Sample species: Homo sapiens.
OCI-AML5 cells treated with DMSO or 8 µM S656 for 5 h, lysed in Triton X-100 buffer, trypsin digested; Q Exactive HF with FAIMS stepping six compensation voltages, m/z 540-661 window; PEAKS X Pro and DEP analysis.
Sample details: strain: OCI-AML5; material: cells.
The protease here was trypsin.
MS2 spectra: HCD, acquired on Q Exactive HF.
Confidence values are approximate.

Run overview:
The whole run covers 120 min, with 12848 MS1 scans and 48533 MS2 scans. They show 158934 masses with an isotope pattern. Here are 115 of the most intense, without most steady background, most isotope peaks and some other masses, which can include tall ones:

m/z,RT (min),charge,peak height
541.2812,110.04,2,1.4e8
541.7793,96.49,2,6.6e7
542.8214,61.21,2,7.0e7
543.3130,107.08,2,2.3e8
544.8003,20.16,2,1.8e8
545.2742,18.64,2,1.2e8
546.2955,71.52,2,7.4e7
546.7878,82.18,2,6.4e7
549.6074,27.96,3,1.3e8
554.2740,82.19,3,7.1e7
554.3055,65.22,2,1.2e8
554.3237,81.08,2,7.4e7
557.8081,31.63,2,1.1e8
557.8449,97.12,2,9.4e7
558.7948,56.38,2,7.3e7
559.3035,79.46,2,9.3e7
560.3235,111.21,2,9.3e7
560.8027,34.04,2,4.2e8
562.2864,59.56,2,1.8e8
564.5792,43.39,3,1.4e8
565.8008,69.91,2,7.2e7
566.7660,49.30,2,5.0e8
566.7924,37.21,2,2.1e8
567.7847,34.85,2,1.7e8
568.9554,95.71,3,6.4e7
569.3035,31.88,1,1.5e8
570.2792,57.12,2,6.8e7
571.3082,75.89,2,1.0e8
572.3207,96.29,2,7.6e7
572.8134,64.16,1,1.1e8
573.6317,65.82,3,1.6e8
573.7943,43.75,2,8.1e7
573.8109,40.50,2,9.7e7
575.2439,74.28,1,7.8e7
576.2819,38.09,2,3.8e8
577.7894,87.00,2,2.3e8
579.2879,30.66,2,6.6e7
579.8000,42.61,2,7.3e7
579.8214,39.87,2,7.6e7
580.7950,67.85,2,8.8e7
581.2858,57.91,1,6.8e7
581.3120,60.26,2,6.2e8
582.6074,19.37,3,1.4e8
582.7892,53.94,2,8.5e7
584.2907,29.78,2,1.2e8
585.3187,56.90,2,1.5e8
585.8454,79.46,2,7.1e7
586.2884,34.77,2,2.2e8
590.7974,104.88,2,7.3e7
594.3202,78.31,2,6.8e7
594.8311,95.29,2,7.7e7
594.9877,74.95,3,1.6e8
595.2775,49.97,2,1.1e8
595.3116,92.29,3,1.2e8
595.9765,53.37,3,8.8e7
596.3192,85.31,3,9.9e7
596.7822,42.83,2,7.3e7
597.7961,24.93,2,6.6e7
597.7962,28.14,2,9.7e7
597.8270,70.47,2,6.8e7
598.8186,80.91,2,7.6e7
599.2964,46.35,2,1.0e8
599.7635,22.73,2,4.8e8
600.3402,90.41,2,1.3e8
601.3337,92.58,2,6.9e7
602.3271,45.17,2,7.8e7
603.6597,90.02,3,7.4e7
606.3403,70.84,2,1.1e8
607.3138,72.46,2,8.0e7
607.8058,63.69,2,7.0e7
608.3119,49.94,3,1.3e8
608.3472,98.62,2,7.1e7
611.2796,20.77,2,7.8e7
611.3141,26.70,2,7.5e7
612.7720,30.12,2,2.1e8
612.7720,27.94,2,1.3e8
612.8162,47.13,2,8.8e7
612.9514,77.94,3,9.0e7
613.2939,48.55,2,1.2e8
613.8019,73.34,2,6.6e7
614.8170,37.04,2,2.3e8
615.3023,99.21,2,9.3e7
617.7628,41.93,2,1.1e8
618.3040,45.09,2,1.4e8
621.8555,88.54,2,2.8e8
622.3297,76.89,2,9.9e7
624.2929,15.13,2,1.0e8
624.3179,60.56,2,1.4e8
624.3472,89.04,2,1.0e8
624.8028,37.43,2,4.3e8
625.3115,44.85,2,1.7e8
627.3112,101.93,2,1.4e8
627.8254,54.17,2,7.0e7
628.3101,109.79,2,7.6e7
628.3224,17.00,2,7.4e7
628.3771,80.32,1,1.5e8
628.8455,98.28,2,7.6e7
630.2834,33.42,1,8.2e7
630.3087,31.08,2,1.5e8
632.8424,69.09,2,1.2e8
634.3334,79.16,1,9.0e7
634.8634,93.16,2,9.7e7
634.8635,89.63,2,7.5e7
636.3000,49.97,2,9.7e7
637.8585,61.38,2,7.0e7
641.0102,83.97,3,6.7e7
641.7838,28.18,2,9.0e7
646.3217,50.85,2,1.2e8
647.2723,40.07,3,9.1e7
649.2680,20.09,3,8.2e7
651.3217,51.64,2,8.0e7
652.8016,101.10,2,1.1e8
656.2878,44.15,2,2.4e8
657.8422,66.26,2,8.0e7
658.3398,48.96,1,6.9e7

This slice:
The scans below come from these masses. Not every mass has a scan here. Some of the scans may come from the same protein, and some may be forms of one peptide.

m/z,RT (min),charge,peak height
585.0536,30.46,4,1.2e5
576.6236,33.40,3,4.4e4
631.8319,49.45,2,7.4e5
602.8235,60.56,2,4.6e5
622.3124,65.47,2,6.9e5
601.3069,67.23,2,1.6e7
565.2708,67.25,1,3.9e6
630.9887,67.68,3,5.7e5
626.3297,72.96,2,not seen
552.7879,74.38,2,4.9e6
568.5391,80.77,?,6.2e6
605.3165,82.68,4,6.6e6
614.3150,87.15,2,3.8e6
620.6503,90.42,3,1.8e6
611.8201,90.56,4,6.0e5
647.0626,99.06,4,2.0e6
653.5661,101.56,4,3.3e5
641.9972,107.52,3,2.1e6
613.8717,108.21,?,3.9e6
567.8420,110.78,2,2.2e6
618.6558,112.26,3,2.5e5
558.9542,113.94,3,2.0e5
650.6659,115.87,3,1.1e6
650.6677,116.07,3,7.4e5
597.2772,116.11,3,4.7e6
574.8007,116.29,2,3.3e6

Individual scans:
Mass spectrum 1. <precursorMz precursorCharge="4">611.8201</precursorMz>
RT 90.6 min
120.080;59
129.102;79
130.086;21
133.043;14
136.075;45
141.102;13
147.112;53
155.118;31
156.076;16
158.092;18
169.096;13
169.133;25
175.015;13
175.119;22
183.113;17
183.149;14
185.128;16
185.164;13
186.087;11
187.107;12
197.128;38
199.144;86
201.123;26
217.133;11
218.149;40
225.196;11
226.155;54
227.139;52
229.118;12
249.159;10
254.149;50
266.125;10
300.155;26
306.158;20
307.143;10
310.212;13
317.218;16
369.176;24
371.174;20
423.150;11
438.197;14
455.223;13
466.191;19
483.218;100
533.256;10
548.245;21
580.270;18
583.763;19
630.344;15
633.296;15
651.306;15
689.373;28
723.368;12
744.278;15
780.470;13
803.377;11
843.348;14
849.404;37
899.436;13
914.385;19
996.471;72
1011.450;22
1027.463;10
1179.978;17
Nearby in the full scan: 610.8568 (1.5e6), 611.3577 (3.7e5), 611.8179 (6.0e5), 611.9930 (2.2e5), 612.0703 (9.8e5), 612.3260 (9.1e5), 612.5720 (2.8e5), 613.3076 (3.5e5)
Suggested sequence: [+26.0157]-NIDNPALADIYTEHAHQVVVAK - uncertain, 40%
Protein: WD repeat-containing protein 1 (WDR1, O75083), if the peptide is right
Fragment assignments:
y1-H2O: 129.102
y1-NH3: 130.086
immonium Y: 136.075
y1: 147.112
y2-NH3: 201.123
y2: 218.149
a2: 226.155
b2: 254.149
int(LAD): 300.155
y3: 317.218
b3: 369.176
a4: 455.223
b4-NH3: 466.191
b4: 483.218
b5: 580.270
b6-H2O: 633.296
b6: 651.306
y7: 780.470

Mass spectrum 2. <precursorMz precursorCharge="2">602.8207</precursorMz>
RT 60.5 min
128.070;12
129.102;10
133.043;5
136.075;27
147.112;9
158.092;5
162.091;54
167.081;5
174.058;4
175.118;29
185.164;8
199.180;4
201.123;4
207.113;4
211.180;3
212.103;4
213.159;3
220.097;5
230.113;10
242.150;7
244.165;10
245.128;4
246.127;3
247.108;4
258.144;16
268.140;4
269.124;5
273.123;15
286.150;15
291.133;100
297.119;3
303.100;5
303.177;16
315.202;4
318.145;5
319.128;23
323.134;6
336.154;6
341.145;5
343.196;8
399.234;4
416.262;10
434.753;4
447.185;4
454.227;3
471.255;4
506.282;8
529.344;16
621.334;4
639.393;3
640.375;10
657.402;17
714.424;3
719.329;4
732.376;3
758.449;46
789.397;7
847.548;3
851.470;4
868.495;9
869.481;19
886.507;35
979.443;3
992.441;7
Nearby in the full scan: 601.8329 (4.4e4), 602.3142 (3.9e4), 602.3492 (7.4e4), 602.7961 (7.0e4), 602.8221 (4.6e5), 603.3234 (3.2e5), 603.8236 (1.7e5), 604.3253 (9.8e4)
Suggested sequence: [+26.0157]-EYQTQLIQR - probable, 90%
Protein: Cytoplasmic dynein 1 heavy chain 1 (DYNC1H1, Q14204)
Fragment assignments:
a1: 128.070
immonium Y: 136.075
y1-NH3: 158.092
y1: 175.118
int(QT-H2O): 212.103
int(QT): 230.113
int(QL): 242.150
y2-NH3: 286.150
a2: 291.133
y2: 303.177
b2: 319.128
int(TQL): 343.196
y3-NH3: 399.234
y3: 416.262
y7-H2O²⁺: 434.753
b3: 447.185
int(QTQL): 471.255
y4: 529.344
y5-NH3: 640.375
y5: 657.402
y6: 758.449
y7-H2O: 868.495
y7-NH3: 869.481
y7: 886.507

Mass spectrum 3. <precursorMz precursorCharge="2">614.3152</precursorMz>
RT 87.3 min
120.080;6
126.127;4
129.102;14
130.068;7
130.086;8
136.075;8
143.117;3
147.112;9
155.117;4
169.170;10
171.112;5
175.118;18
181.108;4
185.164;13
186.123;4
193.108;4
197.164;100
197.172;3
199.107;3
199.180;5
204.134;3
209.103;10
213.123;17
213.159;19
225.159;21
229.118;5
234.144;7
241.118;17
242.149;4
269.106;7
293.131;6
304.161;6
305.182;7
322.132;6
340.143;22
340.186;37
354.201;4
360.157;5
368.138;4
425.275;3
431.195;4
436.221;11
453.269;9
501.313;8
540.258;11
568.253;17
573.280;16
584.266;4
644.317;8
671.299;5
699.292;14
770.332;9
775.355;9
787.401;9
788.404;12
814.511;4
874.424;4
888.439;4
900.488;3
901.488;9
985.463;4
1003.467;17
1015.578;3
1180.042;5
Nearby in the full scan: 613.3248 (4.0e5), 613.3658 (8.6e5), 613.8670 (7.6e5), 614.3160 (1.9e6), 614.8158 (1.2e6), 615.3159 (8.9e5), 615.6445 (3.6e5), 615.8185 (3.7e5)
Suggested sequence: [+26.0157]-VVDLMAHMASK - probable, 85%
Protein: Glyceraldehyde-3-phosphate dehydrogenase (GAPDH, P04406)
Fragment assignments:
y1-H2O: 129.102
y1-NH3: 130.086
y1: 147.112
int(AH-CO): 181.108
a2: 197.164
int(AH): 209.103
b2: 225.159
int(DL): 229.118
y2: 234.144
int(HM): 269.106
y3: 305.182
int(MAH): 340.143
b3: 340.186
int(DLM): 360.157
a4: 425.275
int(DLMA): 431.195
y4: 436.221
b4: 453.269
y5: 573.280
y6: 644.317
y7: 775.355
y8: 888.439
y9-H2O: 985.463
y9: 1003.467

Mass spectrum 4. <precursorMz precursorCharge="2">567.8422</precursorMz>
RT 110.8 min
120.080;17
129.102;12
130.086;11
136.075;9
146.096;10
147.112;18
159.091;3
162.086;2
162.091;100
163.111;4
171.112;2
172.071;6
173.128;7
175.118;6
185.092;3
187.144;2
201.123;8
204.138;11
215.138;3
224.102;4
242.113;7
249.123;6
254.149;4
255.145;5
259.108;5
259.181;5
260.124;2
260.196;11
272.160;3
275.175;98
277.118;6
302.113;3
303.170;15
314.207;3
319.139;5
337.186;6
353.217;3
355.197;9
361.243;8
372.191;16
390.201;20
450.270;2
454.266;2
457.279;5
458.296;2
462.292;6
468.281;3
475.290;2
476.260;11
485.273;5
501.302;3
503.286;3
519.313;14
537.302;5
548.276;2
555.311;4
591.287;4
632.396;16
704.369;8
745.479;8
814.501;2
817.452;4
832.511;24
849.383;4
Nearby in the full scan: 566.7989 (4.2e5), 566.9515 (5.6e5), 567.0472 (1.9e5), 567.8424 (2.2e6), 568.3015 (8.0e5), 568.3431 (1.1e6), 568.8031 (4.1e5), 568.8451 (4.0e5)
Suggested sequence: [+26.0157]-LYSILGTTLK - probable, 85%
Protein: WD repeat-containing protein 1 (WDR1, O75083)
Fragment assignments:
y1-H2O: 129.102
y1-NH3: 130.086
immonium Y: 136.075
y1: 147.112
int(LG): 171.112
int(SI-CO): 173.128
int(TL-CO): 187.144
int(SI): 201.123
int(TL): 215.138
int(GTT-H2O): 242.113
int(LGT-H2O): 254.149
int(GTT): 260.124
y2: 260.196
int(LGT): 272.160
a2: 275.175
b2: 303.170
int(SIL): 314.207
y3: 361.243
b3-H2O: 372.191
b3: 390.201
y4: 462.292
a4: 475.290
b4-H2O: 485.273
y5-H2O: 501.302
b4: 503.286
y5: 519.313
y6: 632.396
y7: 745.479
y8-H2O: 814.501
y8: 832.511

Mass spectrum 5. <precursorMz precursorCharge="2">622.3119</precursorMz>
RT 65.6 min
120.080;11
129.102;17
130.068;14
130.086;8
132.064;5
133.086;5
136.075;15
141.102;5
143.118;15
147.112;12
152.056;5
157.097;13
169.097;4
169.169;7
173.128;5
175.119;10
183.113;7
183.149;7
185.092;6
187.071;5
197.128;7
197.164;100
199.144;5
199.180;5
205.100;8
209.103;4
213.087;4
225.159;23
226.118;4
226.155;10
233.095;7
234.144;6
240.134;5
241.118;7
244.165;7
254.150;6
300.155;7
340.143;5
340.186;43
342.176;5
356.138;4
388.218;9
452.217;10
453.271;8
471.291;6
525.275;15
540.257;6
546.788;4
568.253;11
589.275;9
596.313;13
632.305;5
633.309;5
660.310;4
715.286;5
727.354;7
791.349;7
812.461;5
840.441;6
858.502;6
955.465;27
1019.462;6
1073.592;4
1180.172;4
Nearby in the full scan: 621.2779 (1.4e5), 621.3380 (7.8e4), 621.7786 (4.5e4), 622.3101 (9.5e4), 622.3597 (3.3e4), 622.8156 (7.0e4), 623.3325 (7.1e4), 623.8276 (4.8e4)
Compared with scan 3, the neutral mass is about 15.99 Da heavier. The peaks in common include that scan's b2, b3, b4, y1 and y2. Shifted by that mass: scan 3's y4 to 452.217, y5 to 589.275, y6 to 660.310, y7 to 791.349, y9 to 1019.462.
Suggested sequence: [+26.0157]-VVDLMAHM[+15.9949]ASK - probable, 85%
Protein: Glyceraldehyde-3-phosphate dehydrogenase (GAPDH, P04406)
Fragment assignments:
y1-H2O: 129.102
y1-NH3: 130.086
y1: 147.112
a2: 197.164
b2: 225.159
y2: 234.144
int(MAH): 340.143
b3: 340.186
int(AHM[+15.9949]): 356.138
y4-CH4SO: 388.218
y4: 452.217
b4: 453.271
y5-CH4SO: 525.275
b10-H2O²⁺: 540.257
y5: 589.275
y6-CH4SO: 596.313
y6: 660.310
y7-CH4SO: 727.354
y7: 791.349
y8-CH4SO: 840.441
y9-CH4SO: 955.465
y9: 1019.462

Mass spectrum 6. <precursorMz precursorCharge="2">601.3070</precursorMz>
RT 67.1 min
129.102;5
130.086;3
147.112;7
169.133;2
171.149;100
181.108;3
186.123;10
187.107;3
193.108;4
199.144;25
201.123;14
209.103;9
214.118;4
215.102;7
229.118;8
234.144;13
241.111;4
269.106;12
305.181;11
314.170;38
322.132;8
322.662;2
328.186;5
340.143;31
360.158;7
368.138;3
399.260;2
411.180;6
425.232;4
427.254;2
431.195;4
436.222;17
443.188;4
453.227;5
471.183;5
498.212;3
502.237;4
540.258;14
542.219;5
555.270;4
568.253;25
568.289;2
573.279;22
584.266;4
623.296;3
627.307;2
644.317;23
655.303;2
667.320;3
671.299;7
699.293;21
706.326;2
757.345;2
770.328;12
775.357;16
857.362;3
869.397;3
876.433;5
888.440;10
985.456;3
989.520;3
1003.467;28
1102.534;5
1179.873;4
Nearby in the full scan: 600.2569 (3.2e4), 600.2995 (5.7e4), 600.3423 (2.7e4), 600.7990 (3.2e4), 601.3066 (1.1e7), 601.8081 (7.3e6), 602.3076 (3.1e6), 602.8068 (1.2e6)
Relative to scan 3, the neutral mass is about 26.02 Da lighter. The peaks in common include scan 3's y2, y3, y4, y5, y6, y7, y8 and y9. Moved by the same mass: scan 3's b2 to 199.144, b3 to 314.170, b4 to 427.254.
Suggested sequence: VVDLMAHMASK - secure, 99%
Protein: Glyceraldehyde-3-phosphate dehydrogenase (GAPDH, P04406)
Fragment assignments:
y1-H2O: 129.102
y1-NH3: 130.086
y1: 147.112
a2: 171.149
int(AH-CO): 181.108
int(VD-CO): 187.107
b2: 199.144
int(DL-CO): 201.123
int(AH): 209.103
int(VD): 215.102
int(DL): 229.118
y2: 234.144
int(HM-CO): 241.111
int(HM): 269.106
y3: 305.181
b3: 314.170
y6²⁺: 322.662
int(VDL): 328.186
int(MAH): 340.143
int(DLM): 360.158
a4: 399.260
int(AHMA): 411.180
b4: 427.254
int(DLMA): 431.195
y4: 436.222
int(LMAH): 453.227
int(MAHM): 471.183
y9²⁺: 502.237
y5-H2O: 555.270
y5: 573.279
y6: 644.317
y7-H2O: 757.345
y7: 775.357
y8: 888.440
y9-H2O: 985.456
y9: 1003.467
y10: 1102.534

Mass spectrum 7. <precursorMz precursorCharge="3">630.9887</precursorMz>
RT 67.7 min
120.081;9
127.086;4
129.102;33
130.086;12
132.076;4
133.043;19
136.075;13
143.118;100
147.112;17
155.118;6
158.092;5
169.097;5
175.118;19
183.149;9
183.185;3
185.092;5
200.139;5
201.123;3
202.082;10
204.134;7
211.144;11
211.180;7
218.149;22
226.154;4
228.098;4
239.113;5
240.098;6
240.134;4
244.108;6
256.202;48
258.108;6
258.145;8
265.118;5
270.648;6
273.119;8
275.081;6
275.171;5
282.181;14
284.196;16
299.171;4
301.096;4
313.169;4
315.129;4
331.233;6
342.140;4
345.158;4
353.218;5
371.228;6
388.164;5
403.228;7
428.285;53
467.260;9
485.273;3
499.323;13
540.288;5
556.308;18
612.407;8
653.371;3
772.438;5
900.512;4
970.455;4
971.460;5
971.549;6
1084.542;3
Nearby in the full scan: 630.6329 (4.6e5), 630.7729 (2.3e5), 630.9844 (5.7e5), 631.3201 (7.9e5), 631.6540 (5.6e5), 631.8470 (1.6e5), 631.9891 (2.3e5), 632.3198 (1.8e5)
Suggested sequence: [+57.0215]-IISNASC[+57.0215]TTNC[+57.0215]LAPLAK - uncertain, 40%
Protein: Glyceraldehyde-3-phosphate dehydrogenase (GAPDH, P04406), if the peptide is right
Fragment assignments:
y1-H2O: 129.102
y1-NH3: 130.086
immonium C(cam): 133.043
a1: 143.118
y1: 147.112
int(AP): 169.097
int(PL-CO): 183.149
y2-H2O: 200.139
y2-NH3: 201.123
int(SN): 202.082
int(PL): 211.144
y2: 218.149
a2: 256.202
int(SNA): 273.119
int(NC[+57.0215]): 275.081
int(LAP): 282.181
b2: 284.196
y3: 331.233
int(C[+57.0215]LA): 345.158
b3-H2O: 353.218
b3: 371.228
int(NC[+57.0215]L): 388.164
y4: 428.285
b4-H2O: 467.260
b4: 485.273
y5: 499.323
b5: 556.308
y6: 612.407
y7: 772.438

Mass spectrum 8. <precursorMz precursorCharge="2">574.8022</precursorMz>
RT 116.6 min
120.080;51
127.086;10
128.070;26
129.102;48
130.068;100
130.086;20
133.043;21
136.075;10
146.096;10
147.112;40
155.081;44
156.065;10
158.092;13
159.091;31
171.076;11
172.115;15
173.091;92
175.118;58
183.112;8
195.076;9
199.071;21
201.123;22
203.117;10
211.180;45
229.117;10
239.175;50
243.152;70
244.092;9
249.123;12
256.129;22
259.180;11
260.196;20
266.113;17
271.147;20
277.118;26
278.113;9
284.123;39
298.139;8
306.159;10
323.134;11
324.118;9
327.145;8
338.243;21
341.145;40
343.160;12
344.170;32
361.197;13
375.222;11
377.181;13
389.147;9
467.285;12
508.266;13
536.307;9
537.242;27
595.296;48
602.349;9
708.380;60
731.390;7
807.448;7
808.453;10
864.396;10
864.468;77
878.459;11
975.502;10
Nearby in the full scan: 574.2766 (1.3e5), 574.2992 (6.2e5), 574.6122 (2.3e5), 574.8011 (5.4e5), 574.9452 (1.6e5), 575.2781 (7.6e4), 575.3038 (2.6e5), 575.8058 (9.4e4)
Suggested sequence: [+26.0157]-IMFEVQDLK - favoured, 75%
Protein: Cytoplasmic dynein 1 heavy chain 1 (DYNC1H1, Q14204), if the peptide is right
Fragment assignments:
immonium F: 120.080
y1-H2O: 129.102
y1-NH3: 130.086
y1: 147.112
a2: 243.152
y2: 260.196
b2: 271.147
y3: 375.222
y5: 602.349
y6: 731.390
y7: 878.459

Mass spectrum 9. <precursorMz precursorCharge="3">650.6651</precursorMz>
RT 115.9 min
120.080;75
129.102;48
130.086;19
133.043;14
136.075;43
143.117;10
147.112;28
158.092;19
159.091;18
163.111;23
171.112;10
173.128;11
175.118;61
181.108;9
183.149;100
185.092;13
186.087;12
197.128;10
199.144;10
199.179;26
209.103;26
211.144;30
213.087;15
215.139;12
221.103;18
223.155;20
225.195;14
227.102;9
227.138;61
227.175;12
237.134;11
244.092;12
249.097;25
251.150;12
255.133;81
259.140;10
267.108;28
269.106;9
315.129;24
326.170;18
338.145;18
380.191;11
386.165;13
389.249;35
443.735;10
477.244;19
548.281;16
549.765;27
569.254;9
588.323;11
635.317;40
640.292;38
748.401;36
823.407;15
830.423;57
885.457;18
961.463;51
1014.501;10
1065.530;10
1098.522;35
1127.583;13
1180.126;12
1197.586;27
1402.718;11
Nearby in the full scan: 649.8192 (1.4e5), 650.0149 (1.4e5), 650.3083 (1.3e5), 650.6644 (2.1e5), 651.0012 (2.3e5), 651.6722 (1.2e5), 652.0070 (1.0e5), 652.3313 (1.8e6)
Suggested sequence: [+26.0157]-ALEHAFQLEHIMDLTR - probable, 85%
Protein: Cytoplasmic dynein 1 heavy chain 1 (DYNC1H1, Q14204)
Fragment assignments:
immonium F: 120.080
y1-NH3: 158.092
y1: 175.118
a2: 183.149
b2: 211.144
y2-NH3: 259.140
int(EHA): 338.145
int(LEH): 380.191
y3: 389.249
b4: 477.244
b5: 548.281
y5: 635.317
y6: 748.401
b7: 823.407
y7: 885.457
y8: 1014.501
b9: 1065.530
y9: 1127.583
y11: 1402.718

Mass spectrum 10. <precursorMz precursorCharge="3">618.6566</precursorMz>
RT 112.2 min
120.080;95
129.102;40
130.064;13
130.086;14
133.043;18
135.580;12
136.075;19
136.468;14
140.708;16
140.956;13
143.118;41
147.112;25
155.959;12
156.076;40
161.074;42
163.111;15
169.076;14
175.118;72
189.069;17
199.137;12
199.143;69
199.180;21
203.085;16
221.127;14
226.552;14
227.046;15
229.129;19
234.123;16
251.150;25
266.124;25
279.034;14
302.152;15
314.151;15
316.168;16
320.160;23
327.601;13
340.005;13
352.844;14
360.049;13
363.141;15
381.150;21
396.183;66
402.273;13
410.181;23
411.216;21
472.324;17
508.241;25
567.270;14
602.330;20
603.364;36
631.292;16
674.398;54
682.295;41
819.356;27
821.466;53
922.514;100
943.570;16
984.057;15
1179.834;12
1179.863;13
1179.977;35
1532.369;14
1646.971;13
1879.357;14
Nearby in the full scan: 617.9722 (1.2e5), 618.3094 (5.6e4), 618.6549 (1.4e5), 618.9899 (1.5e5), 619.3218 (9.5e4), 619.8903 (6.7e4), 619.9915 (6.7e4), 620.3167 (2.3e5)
Suggested sequence: GMLHQDHITFAMLLAR - secure, 99%
Protein: Cytoplasmic dynein 1 heavy chain 1 (DYNC1H1, Q14204)
Fragment assignments:
immonium F: 120.080
a2: 161.074
y1: 175.118
b2: 189.069
int(AM): 203.085
y2-NH3: 229.129
int(LH): 251.150
int(HQ): 266.124
b3: 302.152
int(AML): 316.168
int(TFA): 320.160
int(HQD): 381.150
b7²⁺: 410.181
y4: 472.324
b9-H2O²⁺: 508.241
b5: 567.270
y5: 603.364
y6: 674.398
b6: 682.295
b7: 819.356
y7: 821.466
y8: 922.514

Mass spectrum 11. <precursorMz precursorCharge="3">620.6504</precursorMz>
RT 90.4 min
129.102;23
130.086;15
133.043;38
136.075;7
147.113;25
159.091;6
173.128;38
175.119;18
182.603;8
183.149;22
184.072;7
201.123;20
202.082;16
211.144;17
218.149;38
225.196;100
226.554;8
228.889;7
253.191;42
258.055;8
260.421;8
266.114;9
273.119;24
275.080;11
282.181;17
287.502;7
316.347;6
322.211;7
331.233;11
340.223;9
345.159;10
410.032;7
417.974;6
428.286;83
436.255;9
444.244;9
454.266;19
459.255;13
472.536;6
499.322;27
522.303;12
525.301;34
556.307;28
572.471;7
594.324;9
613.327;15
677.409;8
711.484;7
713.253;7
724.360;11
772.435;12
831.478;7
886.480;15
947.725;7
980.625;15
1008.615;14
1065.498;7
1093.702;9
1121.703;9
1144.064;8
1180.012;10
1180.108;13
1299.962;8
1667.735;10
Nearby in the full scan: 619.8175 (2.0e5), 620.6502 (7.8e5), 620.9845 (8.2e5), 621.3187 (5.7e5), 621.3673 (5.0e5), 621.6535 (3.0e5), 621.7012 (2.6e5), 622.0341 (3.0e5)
Suggested sequence: [+26.0157]-IISNASC[+57.0215]TTNC[+57.0215]LAPLAK - probable, 90%
Protein: Glyceraldehyde-3-phosphate dehydrogenase (GAPDH, P04406)
Fragment assignments:
y1-H2O: 129.102
y1-NH3: 130.086
immonium C(cam): 133.043
y1: 147.113
int(PL-CO): 183.149
int(SN-H2O): 184.072
y2-NH3: 201.123
int(SN): 202.082
int(PL): 211.144
y2: 218.149
a2: 225.196
b2: 253.191
int(SNA): 273.119
int(NC[+57.0215]): 275.080
int(LAP): 282.181
b3-H2O: 322.211
y3: 331.233
b3: 340.223
int(C[+57.0215]LA): 345.159
y4: 428.286
b4-H2O: 436.255
b4: 454.266
y5: 499.322
b5: 525.301
b6-H2O: 594.324
y7: 772.435
y8: 886.480

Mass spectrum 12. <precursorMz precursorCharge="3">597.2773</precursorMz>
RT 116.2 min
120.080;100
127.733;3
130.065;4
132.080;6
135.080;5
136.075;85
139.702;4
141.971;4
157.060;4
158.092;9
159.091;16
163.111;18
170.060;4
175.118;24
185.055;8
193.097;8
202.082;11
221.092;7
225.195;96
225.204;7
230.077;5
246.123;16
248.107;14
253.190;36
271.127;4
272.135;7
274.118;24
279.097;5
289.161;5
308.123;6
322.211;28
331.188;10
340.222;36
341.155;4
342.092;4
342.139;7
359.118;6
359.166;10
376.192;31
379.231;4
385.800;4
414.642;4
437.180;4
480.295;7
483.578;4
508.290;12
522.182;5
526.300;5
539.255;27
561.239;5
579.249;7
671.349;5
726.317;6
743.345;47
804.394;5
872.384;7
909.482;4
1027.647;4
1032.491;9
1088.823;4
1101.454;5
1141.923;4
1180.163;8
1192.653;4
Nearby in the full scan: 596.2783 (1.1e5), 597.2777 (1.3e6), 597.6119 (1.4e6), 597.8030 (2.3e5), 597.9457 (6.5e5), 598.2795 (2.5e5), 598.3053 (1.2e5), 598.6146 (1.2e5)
Suggested sequence: [+26.0157]-LISWYDNEFGYSNR - probable, 85%
Protein: Glyceraldehyde-3-phosphate dehydrogenase (GAPDH, P04406)
Fragment assignments:
immonium F: 120.080
immonium Y: 136.075
y1-NH3: 158.092
immonium W: 159.091
y1: 175.118
int(GY-CO): 193.097
int(SN): 202.082
int(GY): 221.092
a2: 225.195
int(DN): 230.077
int(SW-CO): 246.123
b2: 253.190
y2-NH3: 272.135
int(SW): 274.118
int(YD): 279.097
y2: 289.161
int(GYS): 308.123
b3-H2O: 322.211
b3: 340.222
int(DNE): 359.118
y3-NH3: 359.166
y3: 376.192
int(SWY): 437.180
b4-H2O: 508.290
int(YDNE): 522.182
b4: 526.300
y4: 539.255
y5-NH3: 579.249
b5-H2O: 671.349
y6-NH3: 726.317
y6: 743.345
b6: 804.394
y7: 872.384
y9: 1101.454

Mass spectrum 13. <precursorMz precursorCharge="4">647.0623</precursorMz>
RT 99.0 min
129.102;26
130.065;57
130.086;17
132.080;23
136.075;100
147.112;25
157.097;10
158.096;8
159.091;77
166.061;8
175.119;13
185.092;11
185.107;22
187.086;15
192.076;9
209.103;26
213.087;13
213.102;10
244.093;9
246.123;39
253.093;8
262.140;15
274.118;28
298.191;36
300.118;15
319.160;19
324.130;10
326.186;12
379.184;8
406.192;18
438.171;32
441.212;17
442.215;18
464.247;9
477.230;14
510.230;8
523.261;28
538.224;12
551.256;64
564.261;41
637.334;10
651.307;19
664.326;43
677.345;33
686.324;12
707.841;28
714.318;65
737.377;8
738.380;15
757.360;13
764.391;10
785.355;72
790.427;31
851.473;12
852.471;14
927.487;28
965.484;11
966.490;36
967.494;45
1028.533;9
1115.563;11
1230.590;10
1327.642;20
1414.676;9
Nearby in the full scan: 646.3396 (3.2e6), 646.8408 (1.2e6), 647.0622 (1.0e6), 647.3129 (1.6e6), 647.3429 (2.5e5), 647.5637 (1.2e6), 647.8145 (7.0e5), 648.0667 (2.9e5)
Suggested sequence: AHDGGIYAISWSPDSTHLLSASGDK - secure, 99%
Protein: WD repeat-containing protein 1 (WDR1, O75083)
Fragment assignments:
y1-H2O: 129.102
y1-NH3: 130.086
immonium Y: 136.075
y1: 147.112
int(SP-CO): 157.097
immonium W: 159.091
int(SP): 185.092
b2: 209.103
int(PD): 213.087
int(HD): 253.093
y2: 262.140
y6-NH3²⁺: 274.118
int(SPD): 300.118
y3: 319.160
b3: 324.130
y4: 406.192
b5: 438.171
y9²⁺: 464.247
y5: 477.230
a6: 523.261
int(PDSTH): 538.224
b6: 551.256
y6: 564.261
int(PDSTHL): 651.307
y13²⁺: 664.326
y7: 677.345
a7: 686.324
y14²⁺: 707.841
b7: 714.318
a8: 757.360
b8: 785.355
y8: 790.427
y9: 927.487
y10: 1028.533
y11: 1115.563
y12: 1230.590
y13: 1327.642
y14: 1414.676

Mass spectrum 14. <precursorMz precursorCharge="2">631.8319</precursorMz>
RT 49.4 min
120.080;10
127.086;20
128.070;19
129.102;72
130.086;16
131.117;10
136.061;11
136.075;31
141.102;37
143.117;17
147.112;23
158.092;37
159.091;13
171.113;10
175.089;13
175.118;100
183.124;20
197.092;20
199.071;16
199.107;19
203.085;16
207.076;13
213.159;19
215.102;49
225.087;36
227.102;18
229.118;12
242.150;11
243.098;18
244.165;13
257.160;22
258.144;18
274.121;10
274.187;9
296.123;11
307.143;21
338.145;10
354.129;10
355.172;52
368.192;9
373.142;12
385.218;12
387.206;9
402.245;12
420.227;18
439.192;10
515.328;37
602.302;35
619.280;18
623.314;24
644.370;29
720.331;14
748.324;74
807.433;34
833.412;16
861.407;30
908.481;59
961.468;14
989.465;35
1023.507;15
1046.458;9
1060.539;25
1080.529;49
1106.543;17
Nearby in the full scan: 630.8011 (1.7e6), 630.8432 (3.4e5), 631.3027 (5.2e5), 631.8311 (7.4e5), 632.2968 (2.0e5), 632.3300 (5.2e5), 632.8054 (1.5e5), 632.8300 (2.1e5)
Suggested sequence: [+26.0157]-RGDTYELQVR - probable, 90%
Protein: Dolichyl-diphosphooligosaccharide--protein glycosyltransferase subunit MAGT1 (MAGT1, Q9H0U3)
Fragment assignments:
immonium Y: 136.075
y1-NH3: 158.092
y1: 175.118
b1: 183.124
int(LQ): 242.150
y2-NH3: 257.160
y2: 274.187
b3-NH3: 338.145
b3: 355.172
y3-NH3: 385.218
y3: 402.245
b4-NH3: 439.192
y4: 515.328
b5: 619.280
p-NH3²⁺: 623.314
y5: 644.370
a6: 720.331
b6: 748.324
y6: 807.433
a7: 833.412
b7: 861.407
y7: 908.481
a8: 961.468
b8: 989.465
y8: 1023.507
y9: 1080.529

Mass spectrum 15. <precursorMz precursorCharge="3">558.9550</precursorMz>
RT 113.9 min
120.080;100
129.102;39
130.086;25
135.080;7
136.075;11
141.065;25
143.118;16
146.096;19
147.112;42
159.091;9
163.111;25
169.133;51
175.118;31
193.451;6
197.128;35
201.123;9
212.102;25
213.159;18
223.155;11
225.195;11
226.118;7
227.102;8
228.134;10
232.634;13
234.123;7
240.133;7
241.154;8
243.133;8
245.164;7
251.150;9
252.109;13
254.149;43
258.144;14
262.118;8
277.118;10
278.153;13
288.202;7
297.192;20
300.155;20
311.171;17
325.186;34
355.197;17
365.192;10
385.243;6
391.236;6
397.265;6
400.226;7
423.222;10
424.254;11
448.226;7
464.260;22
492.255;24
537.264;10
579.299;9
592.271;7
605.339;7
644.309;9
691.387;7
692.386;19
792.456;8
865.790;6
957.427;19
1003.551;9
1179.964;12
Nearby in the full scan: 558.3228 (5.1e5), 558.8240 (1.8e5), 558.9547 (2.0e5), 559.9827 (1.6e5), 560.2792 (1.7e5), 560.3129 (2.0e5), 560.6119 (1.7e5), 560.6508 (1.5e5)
Suggested sequence: [+26.0157]-TLNHLISGFENFEK - probable, 90%
Protein: Endoribonuclease Dicer (DICER1, Q9UPY3)
Fragment assignments:
immonium F: 120.080
y1-H2O: 129.102
y1-NH3: 130.086
y1: 147.112
a2: 213.159
b2: 241.154
y2-H2O: 258.144
b3: 355.197
int(LNH): 365.192
y3: 423.222
a4: 464.260
b4: 492.255
y4: 537.264
b5: 605.339
y8: 957.427

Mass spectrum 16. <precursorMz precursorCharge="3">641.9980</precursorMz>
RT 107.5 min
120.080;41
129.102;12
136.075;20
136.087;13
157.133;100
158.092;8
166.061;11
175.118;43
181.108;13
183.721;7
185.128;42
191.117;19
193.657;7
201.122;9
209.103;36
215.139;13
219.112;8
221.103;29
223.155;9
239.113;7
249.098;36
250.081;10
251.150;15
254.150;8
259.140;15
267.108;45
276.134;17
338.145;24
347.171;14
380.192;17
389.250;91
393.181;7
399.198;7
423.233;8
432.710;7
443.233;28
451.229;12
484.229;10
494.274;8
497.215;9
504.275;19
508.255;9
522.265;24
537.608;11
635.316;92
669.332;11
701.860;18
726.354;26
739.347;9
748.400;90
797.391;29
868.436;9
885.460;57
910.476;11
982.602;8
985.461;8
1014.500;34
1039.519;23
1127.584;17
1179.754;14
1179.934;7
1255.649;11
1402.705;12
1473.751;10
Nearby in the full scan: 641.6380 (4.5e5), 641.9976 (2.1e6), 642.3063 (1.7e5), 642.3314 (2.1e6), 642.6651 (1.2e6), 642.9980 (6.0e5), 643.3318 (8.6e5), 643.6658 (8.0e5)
Relative to scan 9, the neutral mass is about 26.00 Da lighter. The peaks in common include scan 9's y1, y3, y5, y6, y7, y8, y9 and y11. Shifted by that mass: that scan's b7 to 797.391, b9 to 1039.519.
Suggested sequence: ALEHAFQLEHIMDLTR - secure, 99%
Protein: Cytoplasmic dynein 1 heavy chain 1 (DYNC1H1, Q14204)
Fragment assignments:
immonium F: 120.080
a2: 157.133
y1-NH3: 158.092
y1: 175.118
int(HA-CO): 181.108
b2: 185.128
int(AF-CO): 191.117
int(HA): 209.103
int(LT): 215.139
int(AF): 219.112
int(HI-CO): 223.155
int(EH-CO): 239.113
int(EH-H2O): 249.098
int(HI): 251.150
y2-NH3: 259.140
int(EH): 267.108
int(FQ): 276.134
int(EHA): 338.145
int(AFQ): 347.171
int(LEH): 380.192
y3: 389.250
b7²⁺: 399.198
a4: 423.233
y7²⁺: 443.233
b4: 451.229
int(HAFQ): 484.229
a5: 494.274
int(HIMD): 497.215
y4: 504.275
b5: 522.265
y13³⁺: 537.608
y5: 635.316
b6: 669.332
y11²⁺: 701.860
y6: 748.400
b7: 797.391
y7-NH3: 868.436
y7: 885.460
b8: 910.476
y8: 1014.500
b9: 1039.519
y9: 1127.584
y10: 1255.649
y11: 1402.705
y12: 1473.751

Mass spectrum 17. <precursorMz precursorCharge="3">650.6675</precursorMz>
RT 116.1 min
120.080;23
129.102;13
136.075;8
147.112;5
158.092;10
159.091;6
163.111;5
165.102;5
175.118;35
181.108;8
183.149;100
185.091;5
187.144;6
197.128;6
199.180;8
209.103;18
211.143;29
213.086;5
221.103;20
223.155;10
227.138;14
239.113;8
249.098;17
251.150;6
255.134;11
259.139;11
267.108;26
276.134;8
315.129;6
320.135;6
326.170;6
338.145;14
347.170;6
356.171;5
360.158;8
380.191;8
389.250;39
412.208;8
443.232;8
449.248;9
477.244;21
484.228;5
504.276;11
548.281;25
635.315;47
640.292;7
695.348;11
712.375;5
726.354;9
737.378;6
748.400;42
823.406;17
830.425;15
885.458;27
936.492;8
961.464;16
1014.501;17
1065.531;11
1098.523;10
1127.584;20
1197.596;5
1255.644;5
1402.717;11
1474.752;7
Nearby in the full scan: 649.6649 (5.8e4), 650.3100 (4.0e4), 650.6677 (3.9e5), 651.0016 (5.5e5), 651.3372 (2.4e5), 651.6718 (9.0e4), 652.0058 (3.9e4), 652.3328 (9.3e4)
Same precursor as scan 9 and at about the same time. The peaks in common include scan 9's y1, y3, y5, y6, y7, y8, y9 and y11.
Suggested sequence: [+26.0157]-ALEHAFQLEHIMDLTR - probable, 85%
Protein: Cytoplasmic dynein 1 heavy chain 1 (DYNC1H1, Q14204)
Fragment assignments:
immonium F: 120.080
y1-NH3: 158.092
y1: 175.118
int(HA-CO): 181.108
a2: 183.149
int(HA): 209.103
b2: 211.143
int(HI-CO): 223.155
int(EH-CO): 239.113
int(EH-H2O): 249.098
int(HI): 251.150
y2-NH3: 259.139
int(EH): 267.108
int(FQ): 276.134
int(EHA-H2O): 320.135
int(EHA): 338.145
int(AFQ): 347.170
int(HAF): 356.171
int(IMD): 360.158
int(LEH): 380.191
y3: 389.250
b7²⁺: 412.208
y7²⁺: 443.232
a4: 449.248
b4: 477.244
int(HAFQ): 484.228
y4: 504.276
b5: 548.281
y5: 635.315
b6: 695.348
y12²⁺: 737.378
y6: 748.400
b7: 823.406
y7: 885.458
b8: 936.492
y8: 1014.501
b9: 1065.531
y9: 1127.584
y10: 1255.644
y11: 1402.717

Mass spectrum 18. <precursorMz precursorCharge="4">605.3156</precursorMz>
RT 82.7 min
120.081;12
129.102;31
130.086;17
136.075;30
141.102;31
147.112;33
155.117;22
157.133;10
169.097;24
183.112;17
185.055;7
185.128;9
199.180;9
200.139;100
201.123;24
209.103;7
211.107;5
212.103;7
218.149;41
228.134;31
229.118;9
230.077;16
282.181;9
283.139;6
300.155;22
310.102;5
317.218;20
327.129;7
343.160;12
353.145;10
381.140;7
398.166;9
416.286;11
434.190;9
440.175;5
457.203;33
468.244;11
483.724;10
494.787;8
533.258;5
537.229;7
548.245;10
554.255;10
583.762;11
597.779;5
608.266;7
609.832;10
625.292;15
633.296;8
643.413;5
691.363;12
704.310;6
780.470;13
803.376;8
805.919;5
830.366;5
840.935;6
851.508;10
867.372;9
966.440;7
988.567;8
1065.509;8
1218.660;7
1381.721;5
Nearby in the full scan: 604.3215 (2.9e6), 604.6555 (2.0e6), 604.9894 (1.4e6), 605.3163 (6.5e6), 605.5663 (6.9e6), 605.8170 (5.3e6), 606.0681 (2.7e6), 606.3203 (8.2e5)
Suggested sequence: NIDNPALADIYTEHAHQVVVAK - secure, 99%
Protein: WD repeat-containing protein 1 (WDR1, O75083)
Fragment assignments:
y1-H2O: 129.102
y1-NH3: 130.086
immonium Y: 136.075
int(PA-CO): 141.102
y1: 147.112
int(AL-CO): 157.133
int(PA): 169.097
int(AL): 185.128
a2: 200.139
y2-NH3: 201.123
int(HA): 209.103
b2-NH3: 211.107
int(NP): 212.103
y2: 218.149
b2: 228.134
int(ID): 229.118
int(DN): 230.077
int(PAL): 282.181
int(NPA): 283.139
int(LAD): 300.155
y3: 317.218
int(DNP): 327.129
b3: 343.160
int(DNPA): 398.166
y4: 416.286
b4-NH3: 440.175
b4: 457.203
int(PALAD): 468.244
y9²⁺: 494.787
b5-NH3: 537.229
b5: 554.255
b6-NH3: 608.266
y11²⁺: 609.832
b6: 625.292
y6: 643.413
y12²⁺: 691.363
y7: 780.470
y15²⁺: 840.935
y8: 851.508
y9: 988.567
y11: 1218.660
y12: 1381.721

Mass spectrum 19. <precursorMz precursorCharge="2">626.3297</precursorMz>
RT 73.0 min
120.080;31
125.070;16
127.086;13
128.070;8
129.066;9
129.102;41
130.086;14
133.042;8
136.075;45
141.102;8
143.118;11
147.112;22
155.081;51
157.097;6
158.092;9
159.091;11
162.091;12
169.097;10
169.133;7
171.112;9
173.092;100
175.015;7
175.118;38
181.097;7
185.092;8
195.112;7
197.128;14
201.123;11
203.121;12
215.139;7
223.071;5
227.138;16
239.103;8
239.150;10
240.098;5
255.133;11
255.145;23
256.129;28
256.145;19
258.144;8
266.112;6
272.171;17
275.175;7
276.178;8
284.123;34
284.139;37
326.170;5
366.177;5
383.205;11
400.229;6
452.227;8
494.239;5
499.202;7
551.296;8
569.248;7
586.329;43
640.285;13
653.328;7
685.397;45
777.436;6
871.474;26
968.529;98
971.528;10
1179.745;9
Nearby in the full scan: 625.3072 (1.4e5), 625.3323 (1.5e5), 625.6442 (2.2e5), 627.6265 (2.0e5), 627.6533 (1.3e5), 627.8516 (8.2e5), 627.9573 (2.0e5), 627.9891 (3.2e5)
Suggested sequence: [+26.0157]-EQPWVSVQPR - probable, 85%
Protein: Cytoplasmic dynein 1 heavy chain 1 (DYNC1H1, Q14204)
Fragment assignments:
a1: 128.070
y1-NH3: 158.092
immonium W: 159.091
y1: 175.118
y2-NH3: 255.145
a2: 256.129
b2-H2O: 266.112
y2: 272.171
b2: 284.123
y3-NH3: 383.205
y3: 400.229
y5: 586.329
y6: 685.397
y7: 871.474
y8: 968.529

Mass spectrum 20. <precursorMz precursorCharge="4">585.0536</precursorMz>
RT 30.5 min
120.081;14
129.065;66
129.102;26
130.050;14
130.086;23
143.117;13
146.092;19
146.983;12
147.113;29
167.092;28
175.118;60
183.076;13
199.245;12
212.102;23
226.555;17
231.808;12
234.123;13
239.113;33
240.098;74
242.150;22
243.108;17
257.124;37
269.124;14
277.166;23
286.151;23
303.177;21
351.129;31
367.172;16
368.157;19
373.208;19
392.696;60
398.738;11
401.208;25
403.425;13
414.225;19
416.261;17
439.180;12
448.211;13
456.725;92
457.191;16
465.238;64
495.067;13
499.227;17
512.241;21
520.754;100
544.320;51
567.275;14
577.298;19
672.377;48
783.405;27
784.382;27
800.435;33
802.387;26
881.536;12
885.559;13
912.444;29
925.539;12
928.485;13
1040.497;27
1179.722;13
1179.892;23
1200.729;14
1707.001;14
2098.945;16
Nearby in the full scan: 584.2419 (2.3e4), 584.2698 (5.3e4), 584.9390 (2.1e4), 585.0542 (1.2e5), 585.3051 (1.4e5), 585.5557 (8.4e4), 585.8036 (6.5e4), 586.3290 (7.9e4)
Suggested sequence: [+26.0157]-LHHQNQQQIQQQQQQLQR - probable, 85%
Protein: Mediator of RNA polymerase II transcription subunit 15 (MED15, Q96RN5)
Fragment assignments:
y1: 175.118
int(QI): 242.150
int(QN): 243.108
int(QQ): 257.124
b2: 277.166
y2-NH3: 286.151
y2: 303.177
b6²⁺: 392.696
b3: 414.225
y3: 416.261
b7-NH3²⁺: 448.211
b7²⁺: 456.725
int(QNQQ): 499.227
b8-NH3²⁺: 512.241
b8²⁺: 520.754
y4: 544.320
b9²⁺: 577.298
y5: 672.377
y6-NH3: 783.405
b6: 784.382
y6: 800.435
b7: 912.444
b8: 1040.497

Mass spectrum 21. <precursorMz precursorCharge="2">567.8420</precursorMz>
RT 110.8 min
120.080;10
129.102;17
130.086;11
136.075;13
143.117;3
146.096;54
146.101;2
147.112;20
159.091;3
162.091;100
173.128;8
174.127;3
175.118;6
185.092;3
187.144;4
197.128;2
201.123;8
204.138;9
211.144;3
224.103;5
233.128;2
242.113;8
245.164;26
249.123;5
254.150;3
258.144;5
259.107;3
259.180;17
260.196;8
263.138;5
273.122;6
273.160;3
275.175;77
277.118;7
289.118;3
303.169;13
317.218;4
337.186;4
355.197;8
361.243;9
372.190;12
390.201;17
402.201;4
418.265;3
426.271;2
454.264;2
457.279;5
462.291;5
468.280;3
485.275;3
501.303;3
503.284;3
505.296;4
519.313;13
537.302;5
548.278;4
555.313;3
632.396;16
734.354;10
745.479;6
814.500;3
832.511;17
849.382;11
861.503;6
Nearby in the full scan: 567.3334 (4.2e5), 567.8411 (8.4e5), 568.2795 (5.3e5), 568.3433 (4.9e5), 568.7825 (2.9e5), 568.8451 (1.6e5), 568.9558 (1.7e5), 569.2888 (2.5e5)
The same precursor as scan 4 and at about the same time. Recurring here: scan 4's y1, y2, y3, y4, y5, y6, y7 and y8.
Suggested sequence: [+26.0157]-LYSILGTTLK - probable, 85%
Protein: WD repeat-containing protein 1 (WDR1, O75083)
Fragment assignments:
y1-H2O: 129.102
y1-NH3: 130.086
immonium Y: 136.075
y1: 147.112
y2: 260.196
a2: 275.175
b2: 303.169
y3: 361.243
b3-H2O: 372.190
b3: 390.201
y4: 462.291
b4-H2O: 485.275
y5-H2O: 501.303
b4: 503.284
y5: 519.313
y6: 632.396
y7: 745.479
y8-H2O: 814.500
y8: 832.511

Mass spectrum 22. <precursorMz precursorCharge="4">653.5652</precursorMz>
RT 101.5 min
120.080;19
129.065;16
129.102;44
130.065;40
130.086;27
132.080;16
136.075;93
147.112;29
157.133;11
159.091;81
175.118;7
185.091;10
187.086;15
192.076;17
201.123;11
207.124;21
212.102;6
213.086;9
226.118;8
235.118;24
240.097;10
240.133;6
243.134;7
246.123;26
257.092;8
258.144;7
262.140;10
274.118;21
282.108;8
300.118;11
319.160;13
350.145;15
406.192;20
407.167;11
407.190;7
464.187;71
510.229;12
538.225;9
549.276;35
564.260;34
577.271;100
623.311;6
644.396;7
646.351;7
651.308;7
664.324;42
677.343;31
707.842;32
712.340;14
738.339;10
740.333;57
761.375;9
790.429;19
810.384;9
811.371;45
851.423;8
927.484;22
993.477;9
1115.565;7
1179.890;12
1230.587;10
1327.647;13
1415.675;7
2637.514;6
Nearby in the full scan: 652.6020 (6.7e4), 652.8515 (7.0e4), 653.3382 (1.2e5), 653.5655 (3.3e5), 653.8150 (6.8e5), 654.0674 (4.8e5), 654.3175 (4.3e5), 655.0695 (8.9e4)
Compared with scan 13, this peptide measures about 26.01 Da heavier. Shared peaks include scan 13's y7, y8, y9, y11, y12, y13, y13²⁺ and y14²⁺. Moved by the same mass: that scan's b2 to 235.118, b3 to 350.145, b5 to 464.187, b6 to 577.271, b7 to 740.333.
Suggested sequence: [+26.0157]-AHDGGIYAISWSPDSTHLLSASGDK - probable, 90%
Protein: WD repeat-containing protein 1 (WDR1, O75083)
Fragment assignments:
y1-H2O: 129.102
y1-NH3: 130.086
immonium Y: 136.075
y1: 147.112
immonium W: 159.091
int(SP): 185.091
int(IS): 201.123
a2: 207.124
int(PD): 213.086
b2: 235.118
y2: 262.140
y6-NH3²⁺: 274.118
int(SPD-H2O): 282.108
int(SPD): 300.118
y3: 319.160
b3: 350.145
y4: 406.192
b4: 407.167
b5: 464.187
int(PDSTH): 538.225
y11-H2O²⁺: 549.276
y6: 564.260
b6: 577.271
int(PDSTHL): 651.308
y13²⁺: 664.324
y7: 677.343
y14²⁺: 707.842
b20³⁺: 712.340
b7: 740.333
y8: 790.429
b8: 811.371
y9: 927.484
b10-H2O: 993.477
y11: 1115.565
y12: 1230.587
y13: 1327.647

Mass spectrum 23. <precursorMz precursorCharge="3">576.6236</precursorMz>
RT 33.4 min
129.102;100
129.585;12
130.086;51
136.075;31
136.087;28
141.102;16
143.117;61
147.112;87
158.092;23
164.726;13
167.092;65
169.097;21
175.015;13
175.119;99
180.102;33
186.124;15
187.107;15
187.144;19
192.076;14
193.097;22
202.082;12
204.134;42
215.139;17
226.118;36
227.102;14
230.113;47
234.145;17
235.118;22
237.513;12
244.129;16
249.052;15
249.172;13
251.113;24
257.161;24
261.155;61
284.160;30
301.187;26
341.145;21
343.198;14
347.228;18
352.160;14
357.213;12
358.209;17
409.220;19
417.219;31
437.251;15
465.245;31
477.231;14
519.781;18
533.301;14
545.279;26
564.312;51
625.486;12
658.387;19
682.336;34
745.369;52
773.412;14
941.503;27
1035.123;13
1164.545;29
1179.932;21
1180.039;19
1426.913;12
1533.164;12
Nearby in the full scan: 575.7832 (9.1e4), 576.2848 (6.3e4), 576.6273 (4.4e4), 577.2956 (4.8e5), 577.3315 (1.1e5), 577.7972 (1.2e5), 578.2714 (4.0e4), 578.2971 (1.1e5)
Suggested sequence: [+26.0157]-HSTIVPENAAHQGANR - favoured, 80%
Protein: Endoribonuclease Dicer (DICER1, Q9UPY3), if the peptide is right
Fragment assignments:
a1: 136.087
y1-NH3: 158.092
y1: 175.119
b2: 251.113
int(PEN): 341.145
b3: 352.160
y4: 417.219
a4: 437.251
b4: 465.245
y5: 545.279
b5: 564.312
y6: 682.336
y11: 1164.545

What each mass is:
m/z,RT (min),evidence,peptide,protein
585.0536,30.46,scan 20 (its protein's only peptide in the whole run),[+26.0157]-LHHQNQQQIQQQQQQLQR,MED15 (rests on one peptide)
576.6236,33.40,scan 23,[+26.0157]-HSTIVPENAAHQGANR (uncertain),"DICER1, if the peptide is right"
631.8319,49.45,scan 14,[+26.0157]-RGDTYELQVR,MAGT1
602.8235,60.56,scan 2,[+26.0157]-EYQTQLIQR,DYNC1H1
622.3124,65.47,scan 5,[+26.0157]-VVDLMAHM[+15.9949]ASK,GAPDH
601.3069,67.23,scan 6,VVDLMAHMASK,GAPDH
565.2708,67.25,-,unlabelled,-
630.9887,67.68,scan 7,[+57.0215]-IISNASC[+57.0215]TTNC[+57.0215]LAPLAK (only a guess),"GAPDH, if the peptide is right"
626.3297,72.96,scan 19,[+26.0157]-EQPWVSVQPR,DYNC1H1
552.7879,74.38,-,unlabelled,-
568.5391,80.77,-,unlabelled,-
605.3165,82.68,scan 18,NIDNPALADIYTEHAHQVVVAK,WDR1
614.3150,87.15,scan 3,[+26.0157]-VVDLMAHMASK,GAPDH
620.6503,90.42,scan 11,[+26.0157]-IISNASC[+57.0215]TTNC[+57.0215]LAPLAK,GAPDH
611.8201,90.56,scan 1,[+26.0157]-NIDNPALADIYTEHAHQVVVAK (only a guess),"WDR1, if the peptide is right"
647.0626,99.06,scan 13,AHDGGIYAISWSPDSTHLLSASGDK,WDR1
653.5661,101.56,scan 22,[+26.0157]-AHDGGIYAISWSPDSTHLLSASGDK,WDR1
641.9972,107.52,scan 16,ALEHAFQLEHIMDLTR,DYNC1H1
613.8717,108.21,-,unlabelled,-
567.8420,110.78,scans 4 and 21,[+26.0157]-LYSILGTTLK,WDR1
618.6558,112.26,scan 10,GMLHQDHITFAMLLAR,DYNC1H1
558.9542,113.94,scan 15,[+26.0157]-TLNHLISGFENFEK,DICER1
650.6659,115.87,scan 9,[+26.0157]-ALEHAFQLEHIMDLTR,DYNC1H1
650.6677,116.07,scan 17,[+26.0157]-ALEHAFQLEHIMDLTR,DYNC1H1
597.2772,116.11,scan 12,[+26.0157]-LISWYDNEFGYSNR,GAPDH
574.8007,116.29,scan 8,[+26.0157]-IMFEVQDLK (uncertain),"DYNC1H1, if the peptide is right"

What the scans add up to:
- Scans 2, 9, 10, 16, 17 and 19: 4 peptides of Cytoplasmic dynein 1 heavy chain 1 (DYNC1H1, Q14204). These scans cover residues 603-611, 1348-1357, 2436-2451 and 3874-3889 of its 4646 residues. Scan 8 may belong here too.
- Scans 3, 5, 6, 11 and 12: 3 peptides of Glyceraldehyde-3-phosphate dehydrogenase (GAPDH, P04406). These scans cover residues 146-162 and 310-334 of its 335 residues. Scan 7 may belong here too.
- Scans 4, 13, 18, 21 and 22: 3 peptides of WD repeat-containing protein 1 (WDR1, O75083). These scans cover residues 44-65, 232-256 and 471-480 of its 606 residues. Scan 1 may belong here too.